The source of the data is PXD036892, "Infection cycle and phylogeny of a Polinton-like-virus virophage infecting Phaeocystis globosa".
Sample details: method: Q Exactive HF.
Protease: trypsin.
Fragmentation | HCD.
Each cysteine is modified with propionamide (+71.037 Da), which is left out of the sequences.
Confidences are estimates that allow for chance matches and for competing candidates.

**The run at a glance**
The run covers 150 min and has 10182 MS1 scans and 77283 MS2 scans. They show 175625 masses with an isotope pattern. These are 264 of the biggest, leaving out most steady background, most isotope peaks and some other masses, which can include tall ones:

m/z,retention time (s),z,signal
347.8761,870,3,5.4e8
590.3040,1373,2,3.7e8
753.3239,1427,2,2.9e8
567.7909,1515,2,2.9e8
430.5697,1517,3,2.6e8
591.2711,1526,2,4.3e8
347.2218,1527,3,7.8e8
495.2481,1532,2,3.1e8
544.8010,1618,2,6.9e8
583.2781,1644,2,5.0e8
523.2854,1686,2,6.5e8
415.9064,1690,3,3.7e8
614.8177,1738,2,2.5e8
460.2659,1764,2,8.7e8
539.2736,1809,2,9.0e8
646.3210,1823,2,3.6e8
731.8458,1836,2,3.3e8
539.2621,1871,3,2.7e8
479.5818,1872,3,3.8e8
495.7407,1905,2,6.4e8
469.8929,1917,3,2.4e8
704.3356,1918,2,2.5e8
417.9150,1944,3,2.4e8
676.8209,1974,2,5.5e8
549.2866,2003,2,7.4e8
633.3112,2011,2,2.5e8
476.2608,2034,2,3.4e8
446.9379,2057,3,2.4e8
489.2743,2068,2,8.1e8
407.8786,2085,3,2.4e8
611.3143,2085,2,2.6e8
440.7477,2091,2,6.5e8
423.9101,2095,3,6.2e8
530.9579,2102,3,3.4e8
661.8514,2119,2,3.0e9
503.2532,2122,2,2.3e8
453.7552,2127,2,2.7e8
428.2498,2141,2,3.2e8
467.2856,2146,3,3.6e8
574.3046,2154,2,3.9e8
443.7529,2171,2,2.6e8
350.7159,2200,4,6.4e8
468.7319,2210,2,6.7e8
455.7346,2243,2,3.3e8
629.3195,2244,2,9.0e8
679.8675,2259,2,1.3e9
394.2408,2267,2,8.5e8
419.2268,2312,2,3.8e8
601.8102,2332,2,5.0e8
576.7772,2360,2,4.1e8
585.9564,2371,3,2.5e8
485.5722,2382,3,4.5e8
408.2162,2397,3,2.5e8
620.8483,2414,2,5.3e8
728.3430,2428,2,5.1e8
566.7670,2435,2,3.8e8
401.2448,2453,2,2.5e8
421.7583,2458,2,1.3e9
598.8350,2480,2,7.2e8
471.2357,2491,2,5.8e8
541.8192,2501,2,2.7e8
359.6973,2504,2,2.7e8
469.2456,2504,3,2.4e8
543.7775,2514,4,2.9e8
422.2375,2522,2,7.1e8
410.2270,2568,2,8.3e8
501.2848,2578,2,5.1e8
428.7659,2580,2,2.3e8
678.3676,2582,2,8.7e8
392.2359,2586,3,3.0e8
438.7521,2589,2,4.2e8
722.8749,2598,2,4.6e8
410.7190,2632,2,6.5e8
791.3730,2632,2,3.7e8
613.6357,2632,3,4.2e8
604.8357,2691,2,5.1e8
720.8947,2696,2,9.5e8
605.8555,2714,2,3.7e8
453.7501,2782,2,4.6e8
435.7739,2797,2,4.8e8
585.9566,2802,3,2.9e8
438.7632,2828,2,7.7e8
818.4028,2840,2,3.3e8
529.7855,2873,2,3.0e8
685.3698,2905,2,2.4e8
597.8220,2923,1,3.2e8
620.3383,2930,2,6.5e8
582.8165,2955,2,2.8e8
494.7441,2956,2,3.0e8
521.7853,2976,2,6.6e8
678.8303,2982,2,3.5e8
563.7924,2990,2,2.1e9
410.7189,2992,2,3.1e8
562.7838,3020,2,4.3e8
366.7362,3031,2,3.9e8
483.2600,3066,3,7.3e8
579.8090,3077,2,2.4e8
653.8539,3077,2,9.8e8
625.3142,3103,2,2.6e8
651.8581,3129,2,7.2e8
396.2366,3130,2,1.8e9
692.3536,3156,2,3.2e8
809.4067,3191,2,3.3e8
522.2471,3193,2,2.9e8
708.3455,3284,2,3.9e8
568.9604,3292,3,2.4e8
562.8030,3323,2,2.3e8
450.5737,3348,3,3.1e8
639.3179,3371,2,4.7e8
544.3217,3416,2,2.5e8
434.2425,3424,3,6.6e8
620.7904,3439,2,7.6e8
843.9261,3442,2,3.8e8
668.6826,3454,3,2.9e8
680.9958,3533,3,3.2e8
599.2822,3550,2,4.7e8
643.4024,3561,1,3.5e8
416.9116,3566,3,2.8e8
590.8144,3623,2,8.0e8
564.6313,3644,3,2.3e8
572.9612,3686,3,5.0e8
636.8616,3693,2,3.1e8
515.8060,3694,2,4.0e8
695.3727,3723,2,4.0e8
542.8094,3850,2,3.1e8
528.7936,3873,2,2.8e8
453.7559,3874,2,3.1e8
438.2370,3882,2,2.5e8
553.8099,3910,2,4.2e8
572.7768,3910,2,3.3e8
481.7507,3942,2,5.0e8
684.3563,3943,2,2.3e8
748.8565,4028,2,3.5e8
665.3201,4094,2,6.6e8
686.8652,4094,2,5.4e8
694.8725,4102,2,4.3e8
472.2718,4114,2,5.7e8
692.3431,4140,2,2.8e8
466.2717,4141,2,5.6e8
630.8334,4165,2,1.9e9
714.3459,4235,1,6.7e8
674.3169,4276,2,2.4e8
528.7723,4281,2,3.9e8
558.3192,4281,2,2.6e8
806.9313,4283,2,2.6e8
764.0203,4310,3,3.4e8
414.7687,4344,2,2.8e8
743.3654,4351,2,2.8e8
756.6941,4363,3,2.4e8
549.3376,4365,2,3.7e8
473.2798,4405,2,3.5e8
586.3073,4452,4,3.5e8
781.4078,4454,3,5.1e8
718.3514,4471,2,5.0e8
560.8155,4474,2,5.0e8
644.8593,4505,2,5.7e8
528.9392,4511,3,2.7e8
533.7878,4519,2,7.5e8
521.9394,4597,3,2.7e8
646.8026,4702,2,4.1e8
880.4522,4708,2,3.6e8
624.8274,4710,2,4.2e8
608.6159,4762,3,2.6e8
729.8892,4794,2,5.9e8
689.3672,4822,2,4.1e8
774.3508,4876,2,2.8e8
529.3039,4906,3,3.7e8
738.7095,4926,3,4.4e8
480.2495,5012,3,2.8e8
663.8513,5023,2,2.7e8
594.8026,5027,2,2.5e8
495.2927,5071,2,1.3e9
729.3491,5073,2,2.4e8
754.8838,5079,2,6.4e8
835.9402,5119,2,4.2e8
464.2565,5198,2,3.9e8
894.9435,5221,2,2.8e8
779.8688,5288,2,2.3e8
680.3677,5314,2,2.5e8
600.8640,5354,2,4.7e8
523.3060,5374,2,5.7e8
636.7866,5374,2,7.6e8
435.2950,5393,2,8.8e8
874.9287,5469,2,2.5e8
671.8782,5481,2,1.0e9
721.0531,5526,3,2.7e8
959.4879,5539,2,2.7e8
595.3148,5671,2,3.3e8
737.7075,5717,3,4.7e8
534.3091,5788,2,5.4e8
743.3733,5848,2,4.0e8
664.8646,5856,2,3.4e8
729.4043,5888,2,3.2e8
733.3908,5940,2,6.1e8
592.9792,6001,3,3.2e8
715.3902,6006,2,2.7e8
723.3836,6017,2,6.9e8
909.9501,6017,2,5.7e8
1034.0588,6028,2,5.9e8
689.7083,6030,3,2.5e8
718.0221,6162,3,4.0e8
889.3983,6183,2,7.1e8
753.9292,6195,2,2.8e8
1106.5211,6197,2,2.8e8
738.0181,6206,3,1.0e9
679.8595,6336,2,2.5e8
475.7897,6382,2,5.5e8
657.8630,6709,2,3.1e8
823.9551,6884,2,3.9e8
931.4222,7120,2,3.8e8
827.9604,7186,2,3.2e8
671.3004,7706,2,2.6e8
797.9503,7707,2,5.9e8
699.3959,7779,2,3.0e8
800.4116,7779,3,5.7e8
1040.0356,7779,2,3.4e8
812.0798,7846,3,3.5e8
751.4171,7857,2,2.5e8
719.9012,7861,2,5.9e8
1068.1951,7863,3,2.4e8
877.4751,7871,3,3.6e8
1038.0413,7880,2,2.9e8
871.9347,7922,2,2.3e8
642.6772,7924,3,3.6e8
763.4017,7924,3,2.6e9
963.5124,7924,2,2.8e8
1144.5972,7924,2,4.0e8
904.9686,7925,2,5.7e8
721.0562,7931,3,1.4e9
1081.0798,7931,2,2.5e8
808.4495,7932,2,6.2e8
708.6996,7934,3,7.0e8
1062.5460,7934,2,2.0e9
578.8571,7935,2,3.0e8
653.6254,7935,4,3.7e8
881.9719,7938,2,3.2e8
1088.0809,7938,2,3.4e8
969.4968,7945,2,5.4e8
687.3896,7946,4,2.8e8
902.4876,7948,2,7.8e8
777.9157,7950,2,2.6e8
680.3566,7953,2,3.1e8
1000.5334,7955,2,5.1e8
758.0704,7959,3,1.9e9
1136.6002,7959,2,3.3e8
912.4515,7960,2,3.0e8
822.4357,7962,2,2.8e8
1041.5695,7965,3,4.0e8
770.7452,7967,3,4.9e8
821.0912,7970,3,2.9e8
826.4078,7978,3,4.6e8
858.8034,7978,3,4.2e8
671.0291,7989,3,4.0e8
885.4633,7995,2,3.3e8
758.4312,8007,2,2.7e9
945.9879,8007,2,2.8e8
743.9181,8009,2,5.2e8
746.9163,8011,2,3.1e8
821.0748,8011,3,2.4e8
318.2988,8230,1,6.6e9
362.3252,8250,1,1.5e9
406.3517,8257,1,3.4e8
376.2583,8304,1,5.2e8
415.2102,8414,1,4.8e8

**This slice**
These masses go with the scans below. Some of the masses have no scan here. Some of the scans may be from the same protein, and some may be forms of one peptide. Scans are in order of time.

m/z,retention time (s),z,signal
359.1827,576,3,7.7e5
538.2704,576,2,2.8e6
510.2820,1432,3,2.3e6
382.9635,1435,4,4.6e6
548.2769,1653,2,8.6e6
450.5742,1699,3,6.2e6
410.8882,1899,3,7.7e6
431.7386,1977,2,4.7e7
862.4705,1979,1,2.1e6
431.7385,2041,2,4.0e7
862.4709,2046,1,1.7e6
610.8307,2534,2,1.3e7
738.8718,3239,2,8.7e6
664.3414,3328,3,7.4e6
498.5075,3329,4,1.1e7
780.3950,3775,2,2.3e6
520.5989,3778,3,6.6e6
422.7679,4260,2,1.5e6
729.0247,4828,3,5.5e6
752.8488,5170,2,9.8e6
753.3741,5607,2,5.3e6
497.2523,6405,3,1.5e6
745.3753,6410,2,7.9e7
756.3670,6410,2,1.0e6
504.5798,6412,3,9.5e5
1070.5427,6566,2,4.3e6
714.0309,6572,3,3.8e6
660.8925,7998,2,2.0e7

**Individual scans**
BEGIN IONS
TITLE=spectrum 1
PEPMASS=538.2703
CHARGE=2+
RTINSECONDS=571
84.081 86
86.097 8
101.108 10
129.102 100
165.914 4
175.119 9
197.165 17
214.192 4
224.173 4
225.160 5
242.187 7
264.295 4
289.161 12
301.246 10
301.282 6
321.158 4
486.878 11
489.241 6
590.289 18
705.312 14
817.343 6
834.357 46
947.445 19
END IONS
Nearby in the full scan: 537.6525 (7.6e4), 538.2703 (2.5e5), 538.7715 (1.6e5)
Leading candidate: KIEDTAENR
Chance of being right: 99%
Matched peaks:
175.12 y1
289.16 y2
489.24 y4
590.29 y5
705.31 y6
834.36 y7
947.45 y8
242.19 b2
224.17 b2-H2O
225.16 b2-NH3
321.16 b6-NH3^2+
101.11 a1
214.19 a2
84.08 immonium K-NH3
86.10 immonium L/I

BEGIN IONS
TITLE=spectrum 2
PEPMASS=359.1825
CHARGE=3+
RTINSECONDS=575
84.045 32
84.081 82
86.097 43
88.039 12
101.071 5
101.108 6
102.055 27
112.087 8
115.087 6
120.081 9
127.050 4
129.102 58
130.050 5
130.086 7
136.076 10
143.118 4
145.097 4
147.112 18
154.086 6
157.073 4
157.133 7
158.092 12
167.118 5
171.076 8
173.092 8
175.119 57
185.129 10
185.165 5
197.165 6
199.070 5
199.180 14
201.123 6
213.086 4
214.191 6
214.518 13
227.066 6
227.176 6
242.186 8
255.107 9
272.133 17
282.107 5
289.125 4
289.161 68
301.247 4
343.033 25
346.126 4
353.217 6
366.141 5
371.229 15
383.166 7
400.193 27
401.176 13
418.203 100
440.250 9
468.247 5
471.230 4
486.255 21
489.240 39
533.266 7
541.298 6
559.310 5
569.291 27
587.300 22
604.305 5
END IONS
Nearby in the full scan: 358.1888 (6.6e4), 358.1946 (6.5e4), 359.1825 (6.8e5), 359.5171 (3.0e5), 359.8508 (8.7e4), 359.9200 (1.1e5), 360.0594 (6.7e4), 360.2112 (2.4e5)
The same neutral mass as scan 1, at another charge and at about the same time. Shared peaks include scan 1's b2, y1, y2 and y4.
Leading candidate: KIEDTAENR
Chance of being right: 99%
Matched peaks:
175.12 y1
289.16 y2
418.20 y3
489.24 y4
242.19 b2
371.23 b3
486.26 b4
587.30 b5
158.09 y1-NH3
272.13 y2-NH3
400.19 y3-H2O
401.18 y3-NH3
471.23 y4-H2O
353.22 b3-H2O
468.25 b4-H2O
569.29 b5-H2O
101.11 a1
214.19 a2
559.31 a5
145.10 int(TA-CO)
173.09 int(TA)
346.13 int(EDT)
84.05 immonium E-H2O
84.08 immonium K-NH3
86.10 immonium L/I
88.04 immonium D
102.06 immonium E
112.09 immonium R-NH3

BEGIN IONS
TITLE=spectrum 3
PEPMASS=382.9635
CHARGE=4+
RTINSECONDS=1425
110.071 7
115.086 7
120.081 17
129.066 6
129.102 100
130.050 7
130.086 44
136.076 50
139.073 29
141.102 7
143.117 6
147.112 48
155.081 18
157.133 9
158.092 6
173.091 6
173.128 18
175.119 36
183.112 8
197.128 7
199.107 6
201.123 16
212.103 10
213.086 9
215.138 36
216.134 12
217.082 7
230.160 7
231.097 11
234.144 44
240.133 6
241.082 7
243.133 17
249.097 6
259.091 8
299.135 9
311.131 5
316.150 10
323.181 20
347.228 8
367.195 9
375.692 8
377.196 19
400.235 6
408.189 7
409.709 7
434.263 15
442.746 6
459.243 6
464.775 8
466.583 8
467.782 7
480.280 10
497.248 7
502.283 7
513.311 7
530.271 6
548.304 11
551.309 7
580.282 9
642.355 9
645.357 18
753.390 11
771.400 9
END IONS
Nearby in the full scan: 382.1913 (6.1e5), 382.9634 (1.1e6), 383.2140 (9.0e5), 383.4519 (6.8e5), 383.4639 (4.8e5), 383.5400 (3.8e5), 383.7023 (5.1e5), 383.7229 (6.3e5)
Leading candidate: IEELKRDPNSISK
Chance of being right: 99%
Matched peaks:
147.11 y1
234.14 y2
347.23 y3
434.26 y4
548.30 y5
645.36 y6
323.18 y6^2+
243.13 b2
442.75 b7^2+
129.10 y1-H2O
130.09 y1-NH3
216.13 y2-H2O
215.14 a2
299.14 int(PNS)
513.31 int(LKRD)

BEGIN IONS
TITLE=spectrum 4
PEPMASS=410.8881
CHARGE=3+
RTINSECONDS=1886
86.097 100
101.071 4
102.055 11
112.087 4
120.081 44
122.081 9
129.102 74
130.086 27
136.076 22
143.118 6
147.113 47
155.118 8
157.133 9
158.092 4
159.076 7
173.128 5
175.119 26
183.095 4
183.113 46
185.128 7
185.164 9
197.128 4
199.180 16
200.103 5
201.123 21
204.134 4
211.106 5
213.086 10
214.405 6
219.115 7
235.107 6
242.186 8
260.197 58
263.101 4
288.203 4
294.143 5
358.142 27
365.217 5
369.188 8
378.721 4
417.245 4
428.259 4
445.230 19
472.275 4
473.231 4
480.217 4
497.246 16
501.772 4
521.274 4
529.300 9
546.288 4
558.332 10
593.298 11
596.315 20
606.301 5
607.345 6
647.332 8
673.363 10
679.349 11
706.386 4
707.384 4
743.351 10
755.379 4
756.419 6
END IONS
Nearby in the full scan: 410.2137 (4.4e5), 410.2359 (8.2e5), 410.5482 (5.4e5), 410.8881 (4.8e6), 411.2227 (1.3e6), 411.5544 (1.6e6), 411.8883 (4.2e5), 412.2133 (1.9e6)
Leading candidate: EVM[+15.9949]VQRPDLK
Chance of being right: 99%
Matched peaks:
147.11 y1
260.20 y2
472.28 y4
378.72 y6^2+
428.26 y7^2+
501.77 y8^2+
129.10 y1-H2O
130.09 y1-NH3
242.19 y2-H2O
211.11 b2-H2O
358.14 b3-H2O
102.06 a1
201.12 a2
369.19 int(RPD)
497.25 int(QRPD)
86.10 immonium L/I
101.07 immonium Q
112.09 immonium R-NH3
Likely also present: KTNEITEELR (3+), giving y1 175.12, y2 288.20, y3 417.25, b4 473.23, y4 546.29, y5 647.33

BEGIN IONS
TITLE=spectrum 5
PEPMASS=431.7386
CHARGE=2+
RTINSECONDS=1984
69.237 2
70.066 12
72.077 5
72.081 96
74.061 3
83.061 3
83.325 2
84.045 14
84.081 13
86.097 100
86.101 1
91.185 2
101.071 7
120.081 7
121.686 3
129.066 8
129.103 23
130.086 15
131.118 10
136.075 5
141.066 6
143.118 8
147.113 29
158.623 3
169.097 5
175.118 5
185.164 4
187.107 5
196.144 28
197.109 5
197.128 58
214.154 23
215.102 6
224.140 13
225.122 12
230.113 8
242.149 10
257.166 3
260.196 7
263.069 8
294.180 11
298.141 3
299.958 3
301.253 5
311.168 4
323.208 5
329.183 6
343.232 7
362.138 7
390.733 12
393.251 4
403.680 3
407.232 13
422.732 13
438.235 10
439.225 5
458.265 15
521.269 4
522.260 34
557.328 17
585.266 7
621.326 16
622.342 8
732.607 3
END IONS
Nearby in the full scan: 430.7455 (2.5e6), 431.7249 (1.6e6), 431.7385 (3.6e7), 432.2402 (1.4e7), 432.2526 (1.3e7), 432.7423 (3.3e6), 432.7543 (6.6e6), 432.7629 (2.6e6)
Leading candidate: QLVDM[+15.9949]IK
Chance of being right: 99%
Matched peaks:
147.11 y1
260.20 y2
407.23 y3
522.26 y4
621.33 y5
311.17 y5^2+
242.15 b2
129.10 y1-H2O
130.09 y1-NH3
343.23 y3-CH4SO
557.33 y5-CH4SO
224.14 b2-H2O
225.12 b2-NH3
323.21 b3-H2O
438.24 b4-H2O
585.27 b5-H2O
101.07 a1
214.15 a2
422.73 parent-H2O^2+
187.11 int(VD-CO)
215.10 int(VD)
263.07 int(DM[+15.9949])
362.14 int(VDM[+15.9949])
72.08 immonium V
84.05 immonium Q-NH3
84.08 immonium K-NH3
86.10 immonium L/I

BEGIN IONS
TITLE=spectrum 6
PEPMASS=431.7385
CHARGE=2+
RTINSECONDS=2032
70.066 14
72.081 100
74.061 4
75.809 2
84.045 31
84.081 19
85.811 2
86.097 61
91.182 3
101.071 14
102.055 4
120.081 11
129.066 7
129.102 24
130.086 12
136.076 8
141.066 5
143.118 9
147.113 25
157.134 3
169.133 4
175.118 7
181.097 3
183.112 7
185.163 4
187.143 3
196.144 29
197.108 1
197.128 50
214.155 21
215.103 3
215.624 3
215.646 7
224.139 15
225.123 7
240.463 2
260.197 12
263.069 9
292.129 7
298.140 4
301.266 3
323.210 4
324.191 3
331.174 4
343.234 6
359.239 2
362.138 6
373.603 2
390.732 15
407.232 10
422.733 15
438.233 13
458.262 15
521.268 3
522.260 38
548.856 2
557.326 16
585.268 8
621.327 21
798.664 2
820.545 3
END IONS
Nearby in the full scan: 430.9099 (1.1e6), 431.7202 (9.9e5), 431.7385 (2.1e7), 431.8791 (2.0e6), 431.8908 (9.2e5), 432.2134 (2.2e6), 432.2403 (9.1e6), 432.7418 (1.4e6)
Same precursor as scan 5. Shared peaks include scan 5's y1, y2, y3, y4 and y5.
Leading candidate: QLVDM[+15.9949]IK
Chance of being right: 99%
Matched peaks:
147.11 y1
260.20 y2
407.23 y3
522.26 y4
621.33 y5
129.10 y1-H2O
130.09 y1-NH3
343.23 y3-CH4SO
458.26 y4-CH4SO
557.33 y5-CH4SO
224.14 b2-H2O
225.12 b2-NH3
323.21 b3-H2O
324.19 b3-NH3
438.23 b4-H2O
585.27 b5-H2O
101.07 a1
214.16 a2
422.73 parent-H2O^2+
215.10 int(VD)
263.07 int(DM[+15.9949])
362.14 int(VDM[+15.9949])
72.08 immonium V
84.05 immonium Q-NH3
84.08 immonium K-NH3
86.10 immonium L/I

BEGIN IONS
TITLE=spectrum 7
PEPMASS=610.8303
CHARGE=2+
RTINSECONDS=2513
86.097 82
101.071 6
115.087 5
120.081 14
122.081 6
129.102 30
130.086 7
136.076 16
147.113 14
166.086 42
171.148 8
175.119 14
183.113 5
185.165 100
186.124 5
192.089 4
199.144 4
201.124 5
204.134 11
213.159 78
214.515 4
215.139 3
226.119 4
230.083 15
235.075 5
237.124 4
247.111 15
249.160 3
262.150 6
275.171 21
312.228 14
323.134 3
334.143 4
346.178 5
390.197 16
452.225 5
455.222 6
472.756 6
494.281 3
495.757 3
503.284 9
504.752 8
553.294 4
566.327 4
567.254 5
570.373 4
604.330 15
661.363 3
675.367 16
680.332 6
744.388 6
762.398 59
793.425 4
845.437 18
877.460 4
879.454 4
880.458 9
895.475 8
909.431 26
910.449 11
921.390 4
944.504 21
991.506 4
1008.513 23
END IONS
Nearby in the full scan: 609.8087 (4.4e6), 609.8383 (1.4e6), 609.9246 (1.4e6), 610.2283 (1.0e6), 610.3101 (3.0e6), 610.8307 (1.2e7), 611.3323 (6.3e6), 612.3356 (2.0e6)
Leading candidate: IVVM[+15.9949]SATLDAGK
Chance of being right: 99%
Matched peaks:
147.11 y1
204.13 y2
275.17 y3
390.20 y4
503.28 y5
604.33 y6
675.37 y7
762.40 y8
909.43 y9
455.22 y9^2+
504.75 y10^2+
213.16 b2
312.23 b3
129.10 y1-H2O
130.09 y1-NH3
186.12 y2-H2O
744.39 y8-H2O
845.44 y9-CH4SO
944.50 y10-CH4SO
472.76 y10-CH4SO^2+
185.17 a2
171.15 int(VV-CO)
199.14 int(VV)
215.14 int(TL)
235.08 int(M[+15.9949]S)
247.11 int(VM[+15.9949])
334.14 int(VM[+15.9949]S)
346.18 int(VVM[+15.9949])
86.10 immonium L/I

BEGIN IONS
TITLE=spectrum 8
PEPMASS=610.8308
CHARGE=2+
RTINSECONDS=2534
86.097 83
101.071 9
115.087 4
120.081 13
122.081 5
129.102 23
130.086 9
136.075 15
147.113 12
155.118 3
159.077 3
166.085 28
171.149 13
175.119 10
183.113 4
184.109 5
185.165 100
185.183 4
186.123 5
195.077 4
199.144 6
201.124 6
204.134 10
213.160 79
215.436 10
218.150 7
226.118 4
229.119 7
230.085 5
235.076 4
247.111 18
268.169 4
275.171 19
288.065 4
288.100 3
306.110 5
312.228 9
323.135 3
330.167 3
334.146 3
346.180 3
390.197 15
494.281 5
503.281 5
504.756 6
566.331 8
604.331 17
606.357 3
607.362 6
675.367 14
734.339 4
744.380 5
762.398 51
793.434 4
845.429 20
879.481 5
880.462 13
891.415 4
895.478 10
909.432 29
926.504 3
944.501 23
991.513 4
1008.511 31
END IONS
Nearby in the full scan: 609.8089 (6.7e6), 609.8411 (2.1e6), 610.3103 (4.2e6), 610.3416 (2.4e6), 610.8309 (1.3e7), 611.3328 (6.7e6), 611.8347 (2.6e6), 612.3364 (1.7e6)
Same precursor as scan 7 and at about the same time. The peaks in common include scan 7's y3, y4, y5, y6, y7, y8, y9 and y10^2+.
Leading candidate: IVVM[+15.9949]SATLDAGK
Chance of being right: 99%
Matched peaks:
147.11 y1
204.13 y2
275.17 y3
390.20 y4
503.28 y5
604.33 y6
675.37 y7
762.40 y8
909.43 y9
1008.51 y10
504.76 y10^2+
213.16 b2
312.23 b3
129.10 y1-H2O
130.09 y1-NH3
186.12 y2-H2O
744.38 y8-H2O
891.42 y9-H2O
944.50 y10-CH4SO
185.17 a2
159.08 int(SA)
171.15 int(VV-CO)
199.14 int(VV)
201.12 int(LD-CO)
229.12 int(LD)
235.08 int(M[+15.9949]S)
247.11 int(VM[+15.9949])
288.10 int(M[+15.9949]SA-H2O)
306.11 int(M[+15.9949]SA)
330.17 int(TLD)
346.18 int(VVM[+15.9949])
86.10 immonium L/I

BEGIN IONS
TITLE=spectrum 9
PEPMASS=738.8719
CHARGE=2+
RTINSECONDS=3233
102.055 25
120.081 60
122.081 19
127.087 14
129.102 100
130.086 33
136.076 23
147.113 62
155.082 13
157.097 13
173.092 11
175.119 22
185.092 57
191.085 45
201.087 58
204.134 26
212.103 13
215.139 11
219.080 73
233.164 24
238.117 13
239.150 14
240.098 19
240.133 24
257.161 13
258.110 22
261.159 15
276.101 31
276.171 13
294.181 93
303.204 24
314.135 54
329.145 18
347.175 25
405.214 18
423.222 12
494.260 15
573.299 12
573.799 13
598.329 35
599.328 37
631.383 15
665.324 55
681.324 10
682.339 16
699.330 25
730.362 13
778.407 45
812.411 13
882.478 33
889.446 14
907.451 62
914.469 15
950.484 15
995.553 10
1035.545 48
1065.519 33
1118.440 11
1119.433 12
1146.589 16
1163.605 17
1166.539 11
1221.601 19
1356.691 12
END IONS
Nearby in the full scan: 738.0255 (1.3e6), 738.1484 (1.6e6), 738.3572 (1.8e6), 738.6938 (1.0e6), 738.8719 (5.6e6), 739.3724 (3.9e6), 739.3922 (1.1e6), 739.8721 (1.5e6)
Leading candidate: [+42.0106]-AAEQKELGNAEFK
Chance of being right: 99%
Matched peaks:
147.11 y1
294.18 y2
423.22 y3
494.26 y4
665.32 y6
778.41 y7
907.45 y8
1035.55 y9
1163.61 y10
682.34 y12^2+
185.09 b2
314.14 b3
699.33 b6
812.41 b7
129.10 y1-H2O
130.09 y1-NH3
276.17 y2-H2O
405.21 y3-H2O
889.45 y8-H2O
573.30 y10-H2O^2+
681.32 b6-H2O
1166.54 b11-NH3
157.10 a2
730.36 parent-NH3^2+
173.09 int(AE-CO)
201.09 int(AE)
240.10 int(EQ-H2O)
257.16 int(QK)
258.11 int(EQ)
329.15 int(AEQ)
102.06 immonium E
120.08 immonium F
573.80 y10-H2O^2+ isotope

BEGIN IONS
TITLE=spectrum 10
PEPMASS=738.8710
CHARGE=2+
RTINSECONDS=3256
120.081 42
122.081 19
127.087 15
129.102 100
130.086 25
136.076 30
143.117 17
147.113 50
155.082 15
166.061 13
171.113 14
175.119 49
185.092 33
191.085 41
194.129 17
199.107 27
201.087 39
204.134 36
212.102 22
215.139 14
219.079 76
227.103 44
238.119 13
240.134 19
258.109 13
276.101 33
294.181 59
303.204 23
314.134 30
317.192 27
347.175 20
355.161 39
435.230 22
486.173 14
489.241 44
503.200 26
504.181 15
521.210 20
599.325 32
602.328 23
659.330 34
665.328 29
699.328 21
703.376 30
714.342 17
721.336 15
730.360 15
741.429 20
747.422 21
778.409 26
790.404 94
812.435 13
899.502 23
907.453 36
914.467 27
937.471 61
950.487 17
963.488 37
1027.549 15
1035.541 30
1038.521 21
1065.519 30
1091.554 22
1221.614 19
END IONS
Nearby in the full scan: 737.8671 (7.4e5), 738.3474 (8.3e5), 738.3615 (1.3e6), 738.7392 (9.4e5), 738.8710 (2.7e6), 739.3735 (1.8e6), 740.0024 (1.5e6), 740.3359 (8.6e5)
The same precursor as scan 9 and at about the same time. Shared peaks include scan 9's b3, b6, y1, y2, y6, y7, y8 and y9.
Leading candidate: [+42.0106]-AAEQKELGNAEFK
Chance of being right: 99%
Matched peaks:
147.11 y1
294.18 y2
665.33 y6
778.41 y7
907.45 y8
1035.54 y9
185.09 b2
314.13 b3
699.33 b6
129.10 y1-H2O
130.09 y1-NH3
730.36 parent-NH3^2+
120.08 immonium F

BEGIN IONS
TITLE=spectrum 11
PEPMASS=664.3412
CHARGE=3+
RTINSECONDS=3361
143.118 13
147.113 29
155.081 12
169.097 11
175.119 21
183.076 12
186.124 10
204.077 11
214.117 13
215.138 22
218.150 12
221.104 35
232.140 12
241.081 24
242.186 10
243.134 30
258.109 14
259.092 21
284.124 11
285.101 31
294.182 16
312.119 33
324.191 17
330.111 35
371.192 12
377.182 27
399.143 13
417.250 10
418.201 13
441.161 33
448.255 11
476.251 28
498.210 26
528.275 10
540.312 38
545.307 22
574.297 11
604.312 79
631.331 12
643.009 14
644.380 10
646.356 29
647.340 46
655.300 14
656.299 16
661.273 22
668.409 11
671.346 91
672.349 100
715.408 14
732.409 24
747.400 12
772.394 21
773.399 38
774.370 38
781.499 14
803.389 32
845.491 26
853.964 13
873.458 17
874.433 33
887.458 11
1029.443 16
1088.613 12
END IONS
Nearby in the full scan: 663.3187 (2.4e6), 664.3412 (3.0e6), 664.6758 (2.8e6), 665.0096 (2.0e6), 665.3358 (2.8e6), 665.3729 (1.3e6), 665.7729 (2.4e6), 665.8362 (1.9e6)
Leading candidate: M[+15.9949]HNVYLEGSVLKPNM[+15.9949]VK
Chance of being right: 98%
Matched peaks:
147.11 y1
604.31 y5
732.41 y6
845.49 y7
1088.61 y10
747.40 y13^2+
853.96 y15^2+
285.10 b2
399.14 b3
498.21 b4
661.27 b5
774.37 b6
540.31 y5-CH4SO
668.41 y6-CH4SO
715.41 y13-CH4SO^2+
221.10 b2-CH4SO
1029.44 b9-H2O
643.01 parent-CH4SO^3+
377.18 int(NVY)

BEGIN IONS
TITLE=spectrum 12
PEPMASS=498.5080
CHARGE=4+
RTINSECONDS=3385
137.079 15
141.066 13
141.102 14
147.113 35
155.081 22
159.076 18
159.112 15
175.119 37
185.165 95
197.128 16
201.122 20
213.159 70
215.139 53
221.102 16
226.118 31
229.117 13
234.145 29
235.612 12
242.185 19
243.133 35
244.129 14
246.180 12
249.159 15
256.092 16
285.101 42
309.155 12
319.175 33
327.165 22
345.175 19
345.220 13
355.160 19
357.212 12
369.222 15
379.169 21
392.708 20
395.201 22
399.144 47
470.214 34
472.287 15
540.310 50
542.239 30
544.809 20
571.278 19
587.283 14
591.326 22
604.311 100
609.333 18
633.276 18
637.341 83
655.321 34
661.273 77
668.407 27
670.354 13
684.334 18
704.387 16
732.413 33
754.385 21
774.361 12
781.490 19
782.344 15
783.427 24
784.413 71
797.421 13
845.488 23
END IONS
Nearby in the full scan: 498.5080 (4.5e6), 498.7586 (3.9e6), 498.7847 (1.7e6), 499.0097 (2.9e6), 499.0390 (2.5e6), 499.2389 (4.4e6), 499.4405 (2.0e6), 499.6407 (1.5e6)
Same neutral mass as scan 11, at another charge and at about the same time. Recurring here: scan 11's b2, b3, b5, b6, y1, y5, y6 and y7.
Leading candidate: M[+15.9949]HNVYLEGSVLKPNM[+15.9949]VK
Chance of being right: 98%
Matched peaks:
147.11 y1
246.18 y2
604.31 y5
732.41 y6
845.49 y7
544.81 y10^2+
609.33 y11^2+
285.10 b2
399.14 b3
661.27 b5
774.36 b6
540.31 y5-CH4SO
587.28 y5-NH3
668.41 y6-CH4SO
781.49 y7-CH4SO
221.10 b2-CH4SO
379.17 b6-NH3^2+
633.28 a5
226.12 int(GSV-H2O)
244.13 int(GSV)
357.21 int(GSVL)

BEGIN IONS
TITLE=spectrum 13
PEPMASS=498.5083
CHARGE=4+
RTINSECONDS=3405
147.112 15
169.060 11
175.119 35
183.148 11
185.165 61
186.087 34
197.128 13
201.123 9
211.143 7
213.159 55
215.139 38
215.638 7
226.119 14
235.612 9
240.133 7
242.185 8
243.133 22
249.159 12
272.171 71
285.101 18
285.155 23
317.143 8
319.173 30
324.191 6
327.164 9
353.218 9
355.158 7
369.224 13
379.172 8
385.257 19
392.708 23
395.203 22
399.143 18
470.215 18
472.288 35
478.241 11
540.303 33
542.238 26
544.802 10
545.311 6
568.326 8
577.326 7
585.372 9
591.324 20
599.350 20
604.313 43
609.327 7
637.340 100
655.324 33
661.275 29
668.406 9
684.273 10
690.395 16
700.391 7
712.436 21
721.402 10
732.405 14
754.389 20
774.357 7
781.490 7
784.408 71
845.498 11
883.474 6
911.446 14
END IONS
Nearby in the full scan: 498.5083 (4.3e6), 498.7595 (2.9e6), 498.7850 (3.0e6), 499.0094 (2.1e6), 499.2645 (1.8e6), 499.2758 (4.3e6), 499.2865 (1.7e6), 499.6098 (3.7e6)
Same precursor as scan 12 and at about the same time. The peaks in common include scan 12's b3, b5, b6, y1, y5, y6, y7 and y11^2+.
Leading candidate: M[+15.9949]HNVYLEGSVLKPNM[+15.9949]VK
Chance of being right: 90%
Matched peaks:
147.11 y1
604.31 y5
732.41 y6
845.50 y7
609.33 y11^2+
285.10 b2
399.14 b3
661.28 b5
774.36 b6
668.41 y6-CH4SO
781.49 y7-CH4SO
379.17 b6-NH3^2+

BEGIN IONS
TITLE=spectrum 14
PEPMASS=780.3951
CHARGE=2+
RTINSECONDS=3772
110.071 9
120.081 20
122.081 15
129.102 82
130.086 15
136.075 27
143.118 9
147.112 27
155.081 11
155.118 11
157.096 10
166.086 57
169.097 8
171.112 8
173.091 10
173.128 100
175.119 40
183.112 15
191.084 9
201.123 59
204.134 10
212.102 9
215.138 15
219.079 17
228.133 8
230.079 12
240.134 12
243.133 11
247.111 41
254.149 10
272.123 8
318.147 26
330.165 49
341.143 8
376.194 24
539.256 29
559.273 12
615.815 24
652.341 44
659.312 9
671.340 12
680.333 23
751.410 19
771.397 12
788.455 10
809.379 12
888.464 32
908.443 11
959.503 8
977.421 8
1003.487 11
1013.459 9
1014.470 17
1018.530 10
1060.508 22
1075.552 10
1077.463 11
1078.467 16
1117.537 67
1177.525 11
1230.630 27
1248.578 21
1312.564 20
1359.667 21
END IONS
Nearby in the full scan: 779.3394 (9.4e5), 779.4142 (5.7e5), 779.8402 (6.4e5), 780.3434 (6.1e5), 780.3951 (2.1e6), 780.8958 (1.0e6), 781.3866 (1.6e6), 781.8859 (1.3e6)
Leading candidate: SIELGGDHVLYSNR
Chance of being right: 99%
Matched peaks:
175.12 y1
376.19 y3
539.26 y4
652.34 y5
751.41 y6
888.46 y7
1003.49 y8
1060.51 y9
1117.54 y10
559.27 y10^2+
1230.63 y11
615.82 y11^2+
1359.67 y12
680.33 y12^2+
201.12 b2
330.17 b3
809.38 b8
908.44 b9
183.11 b2-H2O
173.13 a2
143.12 int(LG-CO)
171.11 int(LG)
215.14 int(IE-CO)
228.13 int(LGG)
230.08 int(GGD)
243.13 int(IE)
110.07 immonium H
136.08 immonium Y

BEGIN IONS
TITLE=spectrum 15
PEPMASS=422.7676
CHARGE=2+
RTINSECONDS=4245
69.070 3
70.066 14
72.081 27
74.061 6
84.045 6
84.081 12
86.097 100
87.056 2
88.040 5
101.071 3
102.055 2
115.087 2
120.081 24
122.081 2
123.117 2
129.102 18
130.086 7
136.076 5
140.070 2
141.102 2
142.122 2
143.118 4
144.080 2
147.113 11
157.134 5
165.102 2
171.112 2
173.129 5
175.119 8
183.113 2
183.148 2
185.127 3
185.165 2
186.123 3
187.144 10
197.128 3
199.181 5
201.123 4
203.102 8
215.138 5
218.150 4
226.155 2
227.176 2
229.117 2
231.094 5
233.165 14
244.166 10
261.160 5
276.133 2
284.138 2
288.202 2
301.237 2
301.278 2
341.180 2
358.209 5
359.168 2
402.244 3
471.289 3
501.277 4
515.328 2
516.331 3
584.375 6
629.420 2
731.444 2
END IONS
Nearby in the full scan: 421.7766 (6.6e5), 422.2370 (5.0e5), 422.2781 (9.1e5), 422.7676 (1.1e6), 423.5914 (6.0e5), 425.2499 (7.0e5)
Leading candidate: IFLINPK
Chance of being right: 99%
Matched peaks:
147.11 y1
244.17 y2
358.21 y3
471.29 y4
584.38 y5
731.44 y6
261.16 b2
129.10 y1-H2O
130.09 y1-NH3
226.16 y2-H2O
341.18 y3-NH3
233.17 a2
199.18 int(LI-CO)
227.18 int(LI)
70.07 immonium P
84.08 immonium K-NH3
86.10 immonium L/I
87.06 immonium N
120.08 immonium F

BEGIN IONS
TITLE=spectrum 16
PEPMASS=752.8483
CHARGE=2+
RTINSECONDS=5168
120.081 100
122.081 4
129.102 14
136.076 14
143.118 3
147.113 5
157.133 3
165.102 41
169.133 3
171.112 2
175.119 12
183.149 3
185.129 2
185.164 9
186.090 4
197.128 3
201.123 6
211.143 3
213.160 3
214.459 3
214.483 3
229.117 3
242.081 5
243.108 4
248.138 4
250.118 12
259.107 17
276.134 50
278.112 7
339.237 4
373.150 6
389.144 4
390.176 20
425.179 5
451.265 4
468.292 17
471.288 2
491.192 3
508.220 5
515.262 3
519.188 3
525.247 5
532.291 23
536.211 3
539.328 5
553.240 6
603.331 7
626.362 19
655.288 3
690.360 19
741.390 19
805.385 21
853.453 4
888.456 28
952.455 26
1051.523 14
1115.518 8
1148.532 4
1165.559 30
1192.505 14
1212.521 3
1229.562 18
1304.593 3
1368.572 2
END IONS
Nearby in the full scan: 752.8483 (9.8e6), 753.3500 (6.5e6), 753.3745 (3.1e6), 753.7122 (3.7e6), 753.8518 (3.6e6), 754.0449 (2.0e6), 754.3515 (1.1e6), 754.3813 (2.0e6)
Leading candidate: FQNYFDSAPLM[+15.9949]R
Chance of being right: 99%
Matched peaks:
175.12 y1
532.29 y4
603.33 y5
690.36 y6
805.39 y7
952.46 y8
1115.52 y9
1229.56 y10
276.13 b2
390.18 b3
553.24 b4
468.29 y4-CH4SO
515.26 y4-NH3
539.33 y5-CH4SO
626.36 y6-CH4SO
741.39 y7-CH4SO
888.46 y8-CH4SO
1051.52 y9-CH4SO
1165.56 y10-CH4SO
259.11 b2-NH3
373.15 b3-NH3
536.21 b4-NH3
248.14 a2
525.25 a4
183.15 int(PL-CO)
211.14 int(PL)
243.11 int(QN)
250.12 int(NY-CO)
278.11 int(NY)
425.18 int(NYF)
120.08 immonium F
136.08 immonium Y

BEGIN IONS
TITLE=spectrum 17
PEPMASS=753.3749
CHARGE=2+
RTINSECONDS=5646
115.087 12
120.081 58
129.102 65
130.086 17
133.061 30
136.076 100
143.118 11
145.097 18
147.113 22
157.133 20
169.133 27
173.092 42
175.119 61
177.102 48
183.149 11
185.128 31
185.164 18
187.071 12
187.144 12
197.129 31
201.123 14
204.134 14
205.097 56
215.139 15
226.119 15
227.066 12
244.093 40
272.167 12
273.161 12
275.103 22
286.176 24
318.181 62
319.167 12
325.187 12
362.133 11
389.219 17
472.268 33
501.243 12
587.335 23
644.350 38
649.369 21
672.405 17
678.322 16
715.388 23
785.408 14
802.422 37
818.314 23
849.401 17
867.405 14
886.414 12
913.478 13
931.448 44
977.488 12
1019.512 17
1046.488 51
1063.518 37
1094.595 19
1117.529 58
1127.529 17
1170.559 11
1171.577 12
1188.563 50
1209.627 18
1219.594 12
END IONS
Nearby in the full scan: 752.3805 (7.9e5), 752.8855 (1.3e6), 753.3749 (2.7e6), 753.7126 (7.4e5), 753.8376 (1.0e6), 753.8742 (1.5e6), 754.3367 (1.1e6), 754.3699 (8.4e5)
Leading candidate: GFLAADESAGPW[+15.9949]LR
Chance of being right: 60%
Not ruled out: GFLAADESAGP[+15.9949]WLR, 15%
Positional isomers that this scan does not fully resolve.
Matched peaks, assuming the first:
175.12 y1
587.34 y4
644.35 y5
715.39 y6
802.42 y7
1046.49 y9
1117.53 y10
1188.56 y11
205.10 b2
318.18 b3
389.22 b4
472.27 y3-H2O
1170.56 y11-H2O
177.10 a2
226.12 int(AGP)
120.08 immonium F

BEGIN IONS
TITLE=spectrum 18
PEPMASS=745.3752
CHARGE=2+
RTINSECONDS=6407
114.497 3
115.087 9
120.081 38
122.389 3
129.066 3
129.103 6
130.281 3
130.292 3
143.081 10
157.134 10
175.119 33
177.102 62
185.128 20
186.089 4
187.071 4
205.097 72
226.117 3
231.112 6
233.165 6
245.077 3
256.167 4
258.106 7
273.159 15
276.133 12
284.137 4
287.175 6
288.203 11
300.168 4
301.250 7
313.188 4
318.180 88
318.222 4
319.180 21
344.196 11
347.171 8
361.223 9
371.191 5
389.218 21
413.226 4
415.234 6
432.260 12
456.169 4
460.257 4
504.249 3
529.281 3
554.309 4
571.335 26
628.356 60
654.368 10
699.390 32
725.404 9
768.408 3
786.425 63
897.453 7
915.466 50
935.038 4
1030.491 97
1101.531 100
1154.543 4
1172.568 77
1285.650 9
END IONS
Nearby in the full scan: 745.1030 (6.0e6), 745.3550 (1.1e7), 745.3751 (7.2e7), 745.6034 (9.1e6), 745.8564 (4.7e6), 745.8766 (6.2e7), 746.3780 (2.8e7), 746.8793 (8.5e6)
Leading candidate: GFLAADESAGPWLR
Chance of being right: 99%
Matched peaks:
175.12 y1
288.20 y2
571.34 y4
628.36 y5
699.39 y6
786.43 y7
915.47 y8
1030.49 y9
1101.53 y10
1172.57 y11
1285.65 y12
205.10 b2
318.18 b3
389.22 b4
460.26 b5
554.31 y4-NH3
768.41 y7-H2O
897.45 y8-H2O
300.17 b3-H2O
177.10 a2
361.22 a4
432.26 a5
115.09 int(AA-CO)
129.07 int(AG)
143.08 int(AA)
157.13 int(LA-CO)
185.13 int(LA)
187.07 int(AD)
226.12 int(AGP)
245.08 int(DE)
256.17 int(LAA)
258.11 int(AAD)
284.14 int(PW)
371.19 int(LAAD)
120.08 immonium F

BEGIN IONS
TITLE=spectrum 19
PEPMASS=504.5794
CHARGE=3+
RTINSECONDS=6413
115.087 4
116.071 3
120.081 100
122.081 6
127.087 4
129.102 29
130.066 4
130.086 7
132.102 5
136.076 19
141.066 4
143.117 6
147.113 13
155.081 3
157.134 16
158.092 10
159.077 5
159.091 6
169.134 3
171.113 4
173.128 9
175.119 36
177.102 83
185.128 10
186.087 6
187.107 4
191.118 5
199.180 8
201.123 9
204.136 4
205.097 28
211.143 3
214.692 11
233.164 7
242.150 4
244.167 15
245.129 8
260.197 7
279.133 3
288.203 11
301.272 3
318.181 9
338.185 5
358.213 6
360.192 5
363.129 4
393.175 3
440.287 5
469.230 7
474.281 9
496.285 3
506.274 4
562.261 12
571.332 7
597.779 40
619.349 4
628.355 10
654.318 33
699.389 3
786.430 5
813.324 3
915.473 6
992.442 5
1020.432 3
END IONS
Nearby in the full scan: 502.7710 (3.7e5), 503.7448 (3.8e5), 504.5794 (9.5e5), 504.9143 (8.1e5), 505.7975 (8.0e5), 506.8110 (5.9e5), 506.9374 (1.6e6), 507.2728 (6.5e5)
Relative to scan 18, this peptide measures about 21.98 Da heavier. Shared peaks include that scan's b2, b3, y1, y2, y4, y5, y6 and y7.
Leading candidate: GFLAADESAGPWLR and a sodium ion in place of a proton (+21.982 Da), position not fixed by the fragments
Chance of being right: 90%
Matched peaks:
175.12 y1
288.20 y2
474.28 y3
571.33 y4
628.36 y5
699.39 y6
786.43 y7
469.23 y8^2+
562.26 y10^2+
597.78 y11^2+
654.32 y12^2+
205.10 b2
318.18 b3
158.09 y1-NH3
1020.43 b11-H2O
177.10 a2
127.09 int(GP-CO)
141.07 int(SA-H2O)
155.08 int(GP)
157.13 int(LA-CO)
159.08 int(SA)
185.13 int(LA)
120.08 immonium F
159.09 immonium W

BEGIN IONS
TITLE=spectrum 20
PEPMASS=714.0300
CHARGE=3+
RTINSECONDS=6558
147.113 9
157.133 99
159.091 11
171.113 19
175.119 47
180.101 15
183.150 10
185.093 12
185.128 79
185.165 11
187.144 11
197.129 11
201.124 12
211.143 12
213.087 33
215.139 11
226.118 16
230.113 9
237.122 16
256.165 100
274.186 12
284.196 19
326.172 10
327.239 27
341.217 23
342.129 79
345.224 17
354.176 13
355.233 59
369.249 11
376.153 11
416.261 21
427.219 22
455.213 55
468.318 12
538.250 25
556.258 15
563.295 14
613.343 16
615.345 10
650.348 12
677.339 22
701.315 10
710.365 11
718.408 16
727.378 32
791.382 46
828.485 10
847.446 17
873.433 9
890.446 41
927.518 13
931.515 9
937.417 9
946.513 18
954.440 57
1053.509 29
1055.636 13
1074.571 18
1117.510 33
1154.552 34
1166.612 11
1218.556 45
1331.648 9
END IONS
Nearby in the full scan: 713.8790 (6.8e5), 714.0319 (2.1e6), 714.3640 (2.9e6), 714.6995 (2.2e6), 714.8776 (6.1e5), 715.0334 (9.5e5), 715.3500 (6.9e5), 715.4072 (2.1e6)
Leading candidate: AIAVLPDEITYYNNM[+15.9949]AAVR
Chance of being right: 99%
Matched peaks:
175.12 y1
274.19 y2
345.22 y3
416.26 y4
563.30 y5
677.34 y6
791.38 y7
954.44 y8
1117.51 y9
1218.56 y10
1331.65 y11
185.13 b2
256.17 b3
355.23 b4
468.32 b5
613.34 y6-CH4SO
890.45 y8-CH4SO
937.42 y8-NH3
1053.51 y9-CH4SO
1154.55 y10-CH4SO
157.13 a2
327.24 a4
171.11 int(AV)
183.15 int(LP-CO)
185.09 int(PD-CO)
187.14 int(IT-CO)
197.13 int(IT-H2O)
211.14 int(LP)
213.09 int(PD)
215.14 int(IT)
284.20 int(IAV)
326.17 int(LPD)
342.13 int(PDE)
455.21 int(LPDE)
556.26 int(PDEIT)

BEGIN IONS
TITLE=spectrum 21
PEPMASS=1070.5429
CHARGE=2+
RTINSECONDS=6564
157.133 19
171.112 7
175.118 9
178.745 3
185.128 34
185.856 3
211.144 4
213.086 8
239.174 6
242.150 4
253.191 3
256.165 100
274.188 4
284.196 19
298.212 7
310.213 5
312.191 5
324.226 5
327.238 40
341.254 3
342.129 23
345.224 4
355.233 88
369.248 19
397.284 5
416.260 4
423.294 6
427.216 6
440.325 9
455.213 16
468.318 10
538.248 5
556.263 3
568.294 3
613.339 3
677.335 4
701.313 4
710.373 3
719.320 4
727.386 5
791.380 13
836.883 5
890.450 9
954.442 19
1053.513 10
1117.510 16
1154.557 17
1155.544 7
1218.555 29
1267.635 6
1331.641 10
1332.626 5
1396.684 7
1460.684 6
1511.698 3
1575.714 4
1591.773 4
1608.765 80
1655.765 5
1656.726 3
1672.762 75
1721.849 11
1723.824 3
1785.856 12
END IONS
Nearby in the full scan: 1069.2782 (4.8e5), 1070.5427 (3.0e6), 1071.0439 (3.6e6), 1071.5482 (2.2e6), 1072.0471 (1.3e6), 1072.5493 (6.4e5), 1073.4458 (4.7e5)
The same neutral mass as scan 20, at another charge and at about the same time. Recurring here: scan 20's y3, y4, y6, y7, y8, y9, y10 and y11.
Leading candidate: AIAVLPDEITYYNNM[+15.9949]AAVR
Chance of being right: 99%
Matched peaks:
175.12 y1
274.19 y2
345.22 y3
416.26 y4
677.34 y6
791.38 y7
954.44 y8
1117.51 y9
1218.56 y10
1331.64 y11
1460.68 y12
1575.71 y13
1672.76 y14
836.88 y14^2+
1785.86 y15
185.13 b2
256.17 b3
355.23 b4
468.32 b5
613.34 y6-CH4SO
727.39 y7-CH4SO
890.45 y8-CH4SO
1053.51 y9-CH4SO
1154.56 y10-CH4SO
1267.64 y11-CH4SO
1396.68 y12-CH4SO
1608.77 y14-CH4SO
1721.85 y15-CH4SO
157.13 a2
327.24 a4
440.33 a5
171.11 int(AV)
211.14 int(LP)
213.09 int(PD)
242.15 int(AAV)
284.20 int(IAV)
310.21 int(VLP)
342.13 int(PDE)
455.21 int(LPDE)
556.26 int(PDEIT)
719.32 int(PDEITY)

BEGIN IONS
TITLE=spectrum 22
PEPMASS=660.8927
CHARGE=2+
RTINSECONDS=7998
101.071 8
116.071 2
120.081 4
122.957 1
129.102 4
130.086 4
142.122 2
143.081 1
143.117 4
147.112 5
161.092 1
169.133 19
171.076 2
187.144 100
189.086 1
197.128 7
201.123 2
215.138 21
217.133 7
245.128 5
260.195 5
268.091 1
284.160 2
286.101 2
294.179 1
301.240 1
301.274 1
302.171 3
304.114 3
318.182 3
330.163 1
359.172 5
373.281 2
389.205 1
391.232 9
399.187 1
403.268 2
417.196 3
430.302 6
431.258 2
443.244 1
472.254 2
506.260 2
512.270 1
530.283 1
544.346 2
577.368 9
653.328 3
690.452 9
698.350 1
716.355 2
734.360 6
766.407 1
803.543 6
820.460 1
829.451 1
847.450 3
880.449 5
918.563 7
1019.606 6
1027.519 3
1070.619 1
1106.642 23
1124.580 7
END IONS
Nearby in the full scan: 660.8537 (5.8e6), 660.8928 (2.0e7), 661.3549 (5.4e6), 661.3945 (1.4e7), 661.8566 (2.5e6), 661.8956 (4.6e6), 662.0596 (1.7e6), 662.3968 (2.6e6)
Leading candidate: TLSTDILFGLIK
Chance of being right: 99%
Matched peaks:
147.11 y1
260.20 y2
373.28 y3
430.30 y4
577.37 y5
690.45 y6
803.54 y7
918.56 y8
1019.61 y9
1106.64 y10
215.14 b2
302.17 b3
129.10 y1-H2O
130.09 y1-NH3
197.13 b2-H2O
284.16 b3-H2O
187.14 a2
161.09 int(ST-CO)
171.08 int(ST-H2O)
189.09 int(ST)
201.12 int(LS)
286.10 int(STD-H2O)
304.11 int(STD)
318.18 int(LFG)
330.16 int(TDI)
417.20 int(LSTD)
120.08 immonium F

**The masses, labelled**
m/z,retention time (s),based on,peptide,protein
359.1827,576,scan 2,KIEDTAENR,fructose-bisphosphate aldolase (A0A7S0EM56)
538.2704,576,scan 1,KIEDTAENR,fructose-bisphosphate aldolase (A0A7S0EM56)
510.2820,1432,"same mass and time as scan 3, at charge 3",IEELKRDPNSISK,STI1 domain-containing protein (A0A7S0E4X2)
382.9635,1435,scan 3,IEELKRDPNSISK,STI1 domain-containing protein (A0A7S0E4X2)
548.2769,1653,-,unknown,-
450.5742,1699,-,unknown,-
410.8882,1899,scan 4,EVM[+15.9949]VQRPDLK,RNA helicase (A0A7S0EJ64)
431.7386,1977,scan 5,QLVDM[+15.9949]IK,fructose-bisphosphate aldolase (A0A7S0EM56)
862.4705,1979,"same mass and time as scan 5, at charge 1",QLVDM[+15.9949]IK,fructose-bisphosphate aldolase (A0A7S0EM56)
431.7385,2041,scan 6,QLVDM[+15.9949]IK,fructose-bisphosphate aldolase (A0A7S0EM56)
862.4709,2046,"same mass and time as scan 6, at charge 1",QLVDM[+15.9949]IK,fructose-bisphosphate aldolase (A0A7S0EM56)
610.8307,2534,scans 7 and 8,IVVM[+15.9949]SATLDAGK,RNA helicase (A0A7S0EJ64)
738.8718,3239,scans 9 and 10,[+42.0106]-AAEQKELGNAEFK,STI1 domain-containing protein (A0A7S0E4X2)
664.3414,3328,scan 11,M[+15.9949]HNVYLEGSVLKPNM[+15.9949]VK,fructose-bisphosphate aldolase (A0A7S0EM56)
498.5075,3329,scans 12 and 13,M[+15.9949]HNVYLEGSVLKPNM[+15.9949]VK,fructose-bisphosphate aldolase (A0A7S0EM56)
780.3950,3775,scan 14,SIELGGDHVLYSNR,STI1 domain-containing protein (A0A7S0E4X2)
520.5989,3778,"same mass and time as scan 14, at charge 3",SIELGGDHVLYSNR,STI1 domain-containing protein (A0A7S0E4X2)
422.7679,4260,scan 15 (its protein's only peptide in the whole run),IFLINPK,Dynein heavy chain hydrolytic ATP-binding dynein motor region domain-containing protein (A0A7S0EXA5) (rests on one peptide)
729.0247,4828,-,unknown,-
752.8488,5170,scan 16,FQNYFDSAPLM[+15.9949]R,RNA helicase (A0A7S0EJ64)
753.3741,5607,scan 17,GFLAADESAGPW[+15.9949]LR (uncertain),"fructose-bisphosphate aldolase (A0A7S0EM56), if the peptide is right"
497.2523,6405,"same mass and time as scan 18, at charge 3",GFLAADESAGPWLR,fructose-bisphosphate aldolase (A0A7S0EM56)
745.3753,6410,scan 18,GFLAADESAGPWLR,fructose-bisphosphate aldolase (A0A7S0EM56)
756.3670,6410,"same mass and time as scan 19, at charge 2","GFLAADESAGPWLR plus a sodium ion in place of a proton (+21.982 Da), site not determined",fructose-bisphosphate aldolase (A0A7S0EM56)
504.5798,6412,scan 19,"GFLAADESAGPWLR plus a sodium ion in place of a proton (+21.982 Da), site not determined",fructose-bisphosphate aldolase (A0A7S0EM56)
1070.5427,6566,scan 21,AIAVLPDEITYYNNM[+15.9949]AAVR,STI1 domain-containing protein (A0A7S0E4X2)
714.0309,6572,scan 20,AIAVLPDEITYYNNM[+15.9949]AAVR,STI1 domain-containing protein (A0A7S0E4X2)
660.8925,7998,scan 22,TLSTDILFGLIK,RNA helicase (A0A7S0EJ64)

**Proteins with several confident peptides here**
- Scans 1, 2, 5, 6, 11, 12, 13, 18 and 19: 4 peptides of fructose-bisphosphate aldolase (PANT1444_LOCUS10603, A0A7S0EM56, Phaeocystis antarctica). These scans cover residues 42-55, 63-71, 107-113 and 243-259 of its 392 residues. Scan 17 may belong here too.
- Scans 3, 9, 10, 14, 20 and 21: 4 peptides of STI1 domain-containing protein (PANT1444_LOCUS3404, A0A7S0E4X2, Phaeocystis antarctica). These scans cover residues 2-14, 28-41, 159-171 and 261-279 of its 383 residues.
- Scans 4, 7, 8, 16 and 22: 4 peptides of RNA helicase (PANT1444_LOCUS8808, A0A7S0EJ64, Phaeocystis antarctica). These scans cover residues 31-76 of its 209 residues.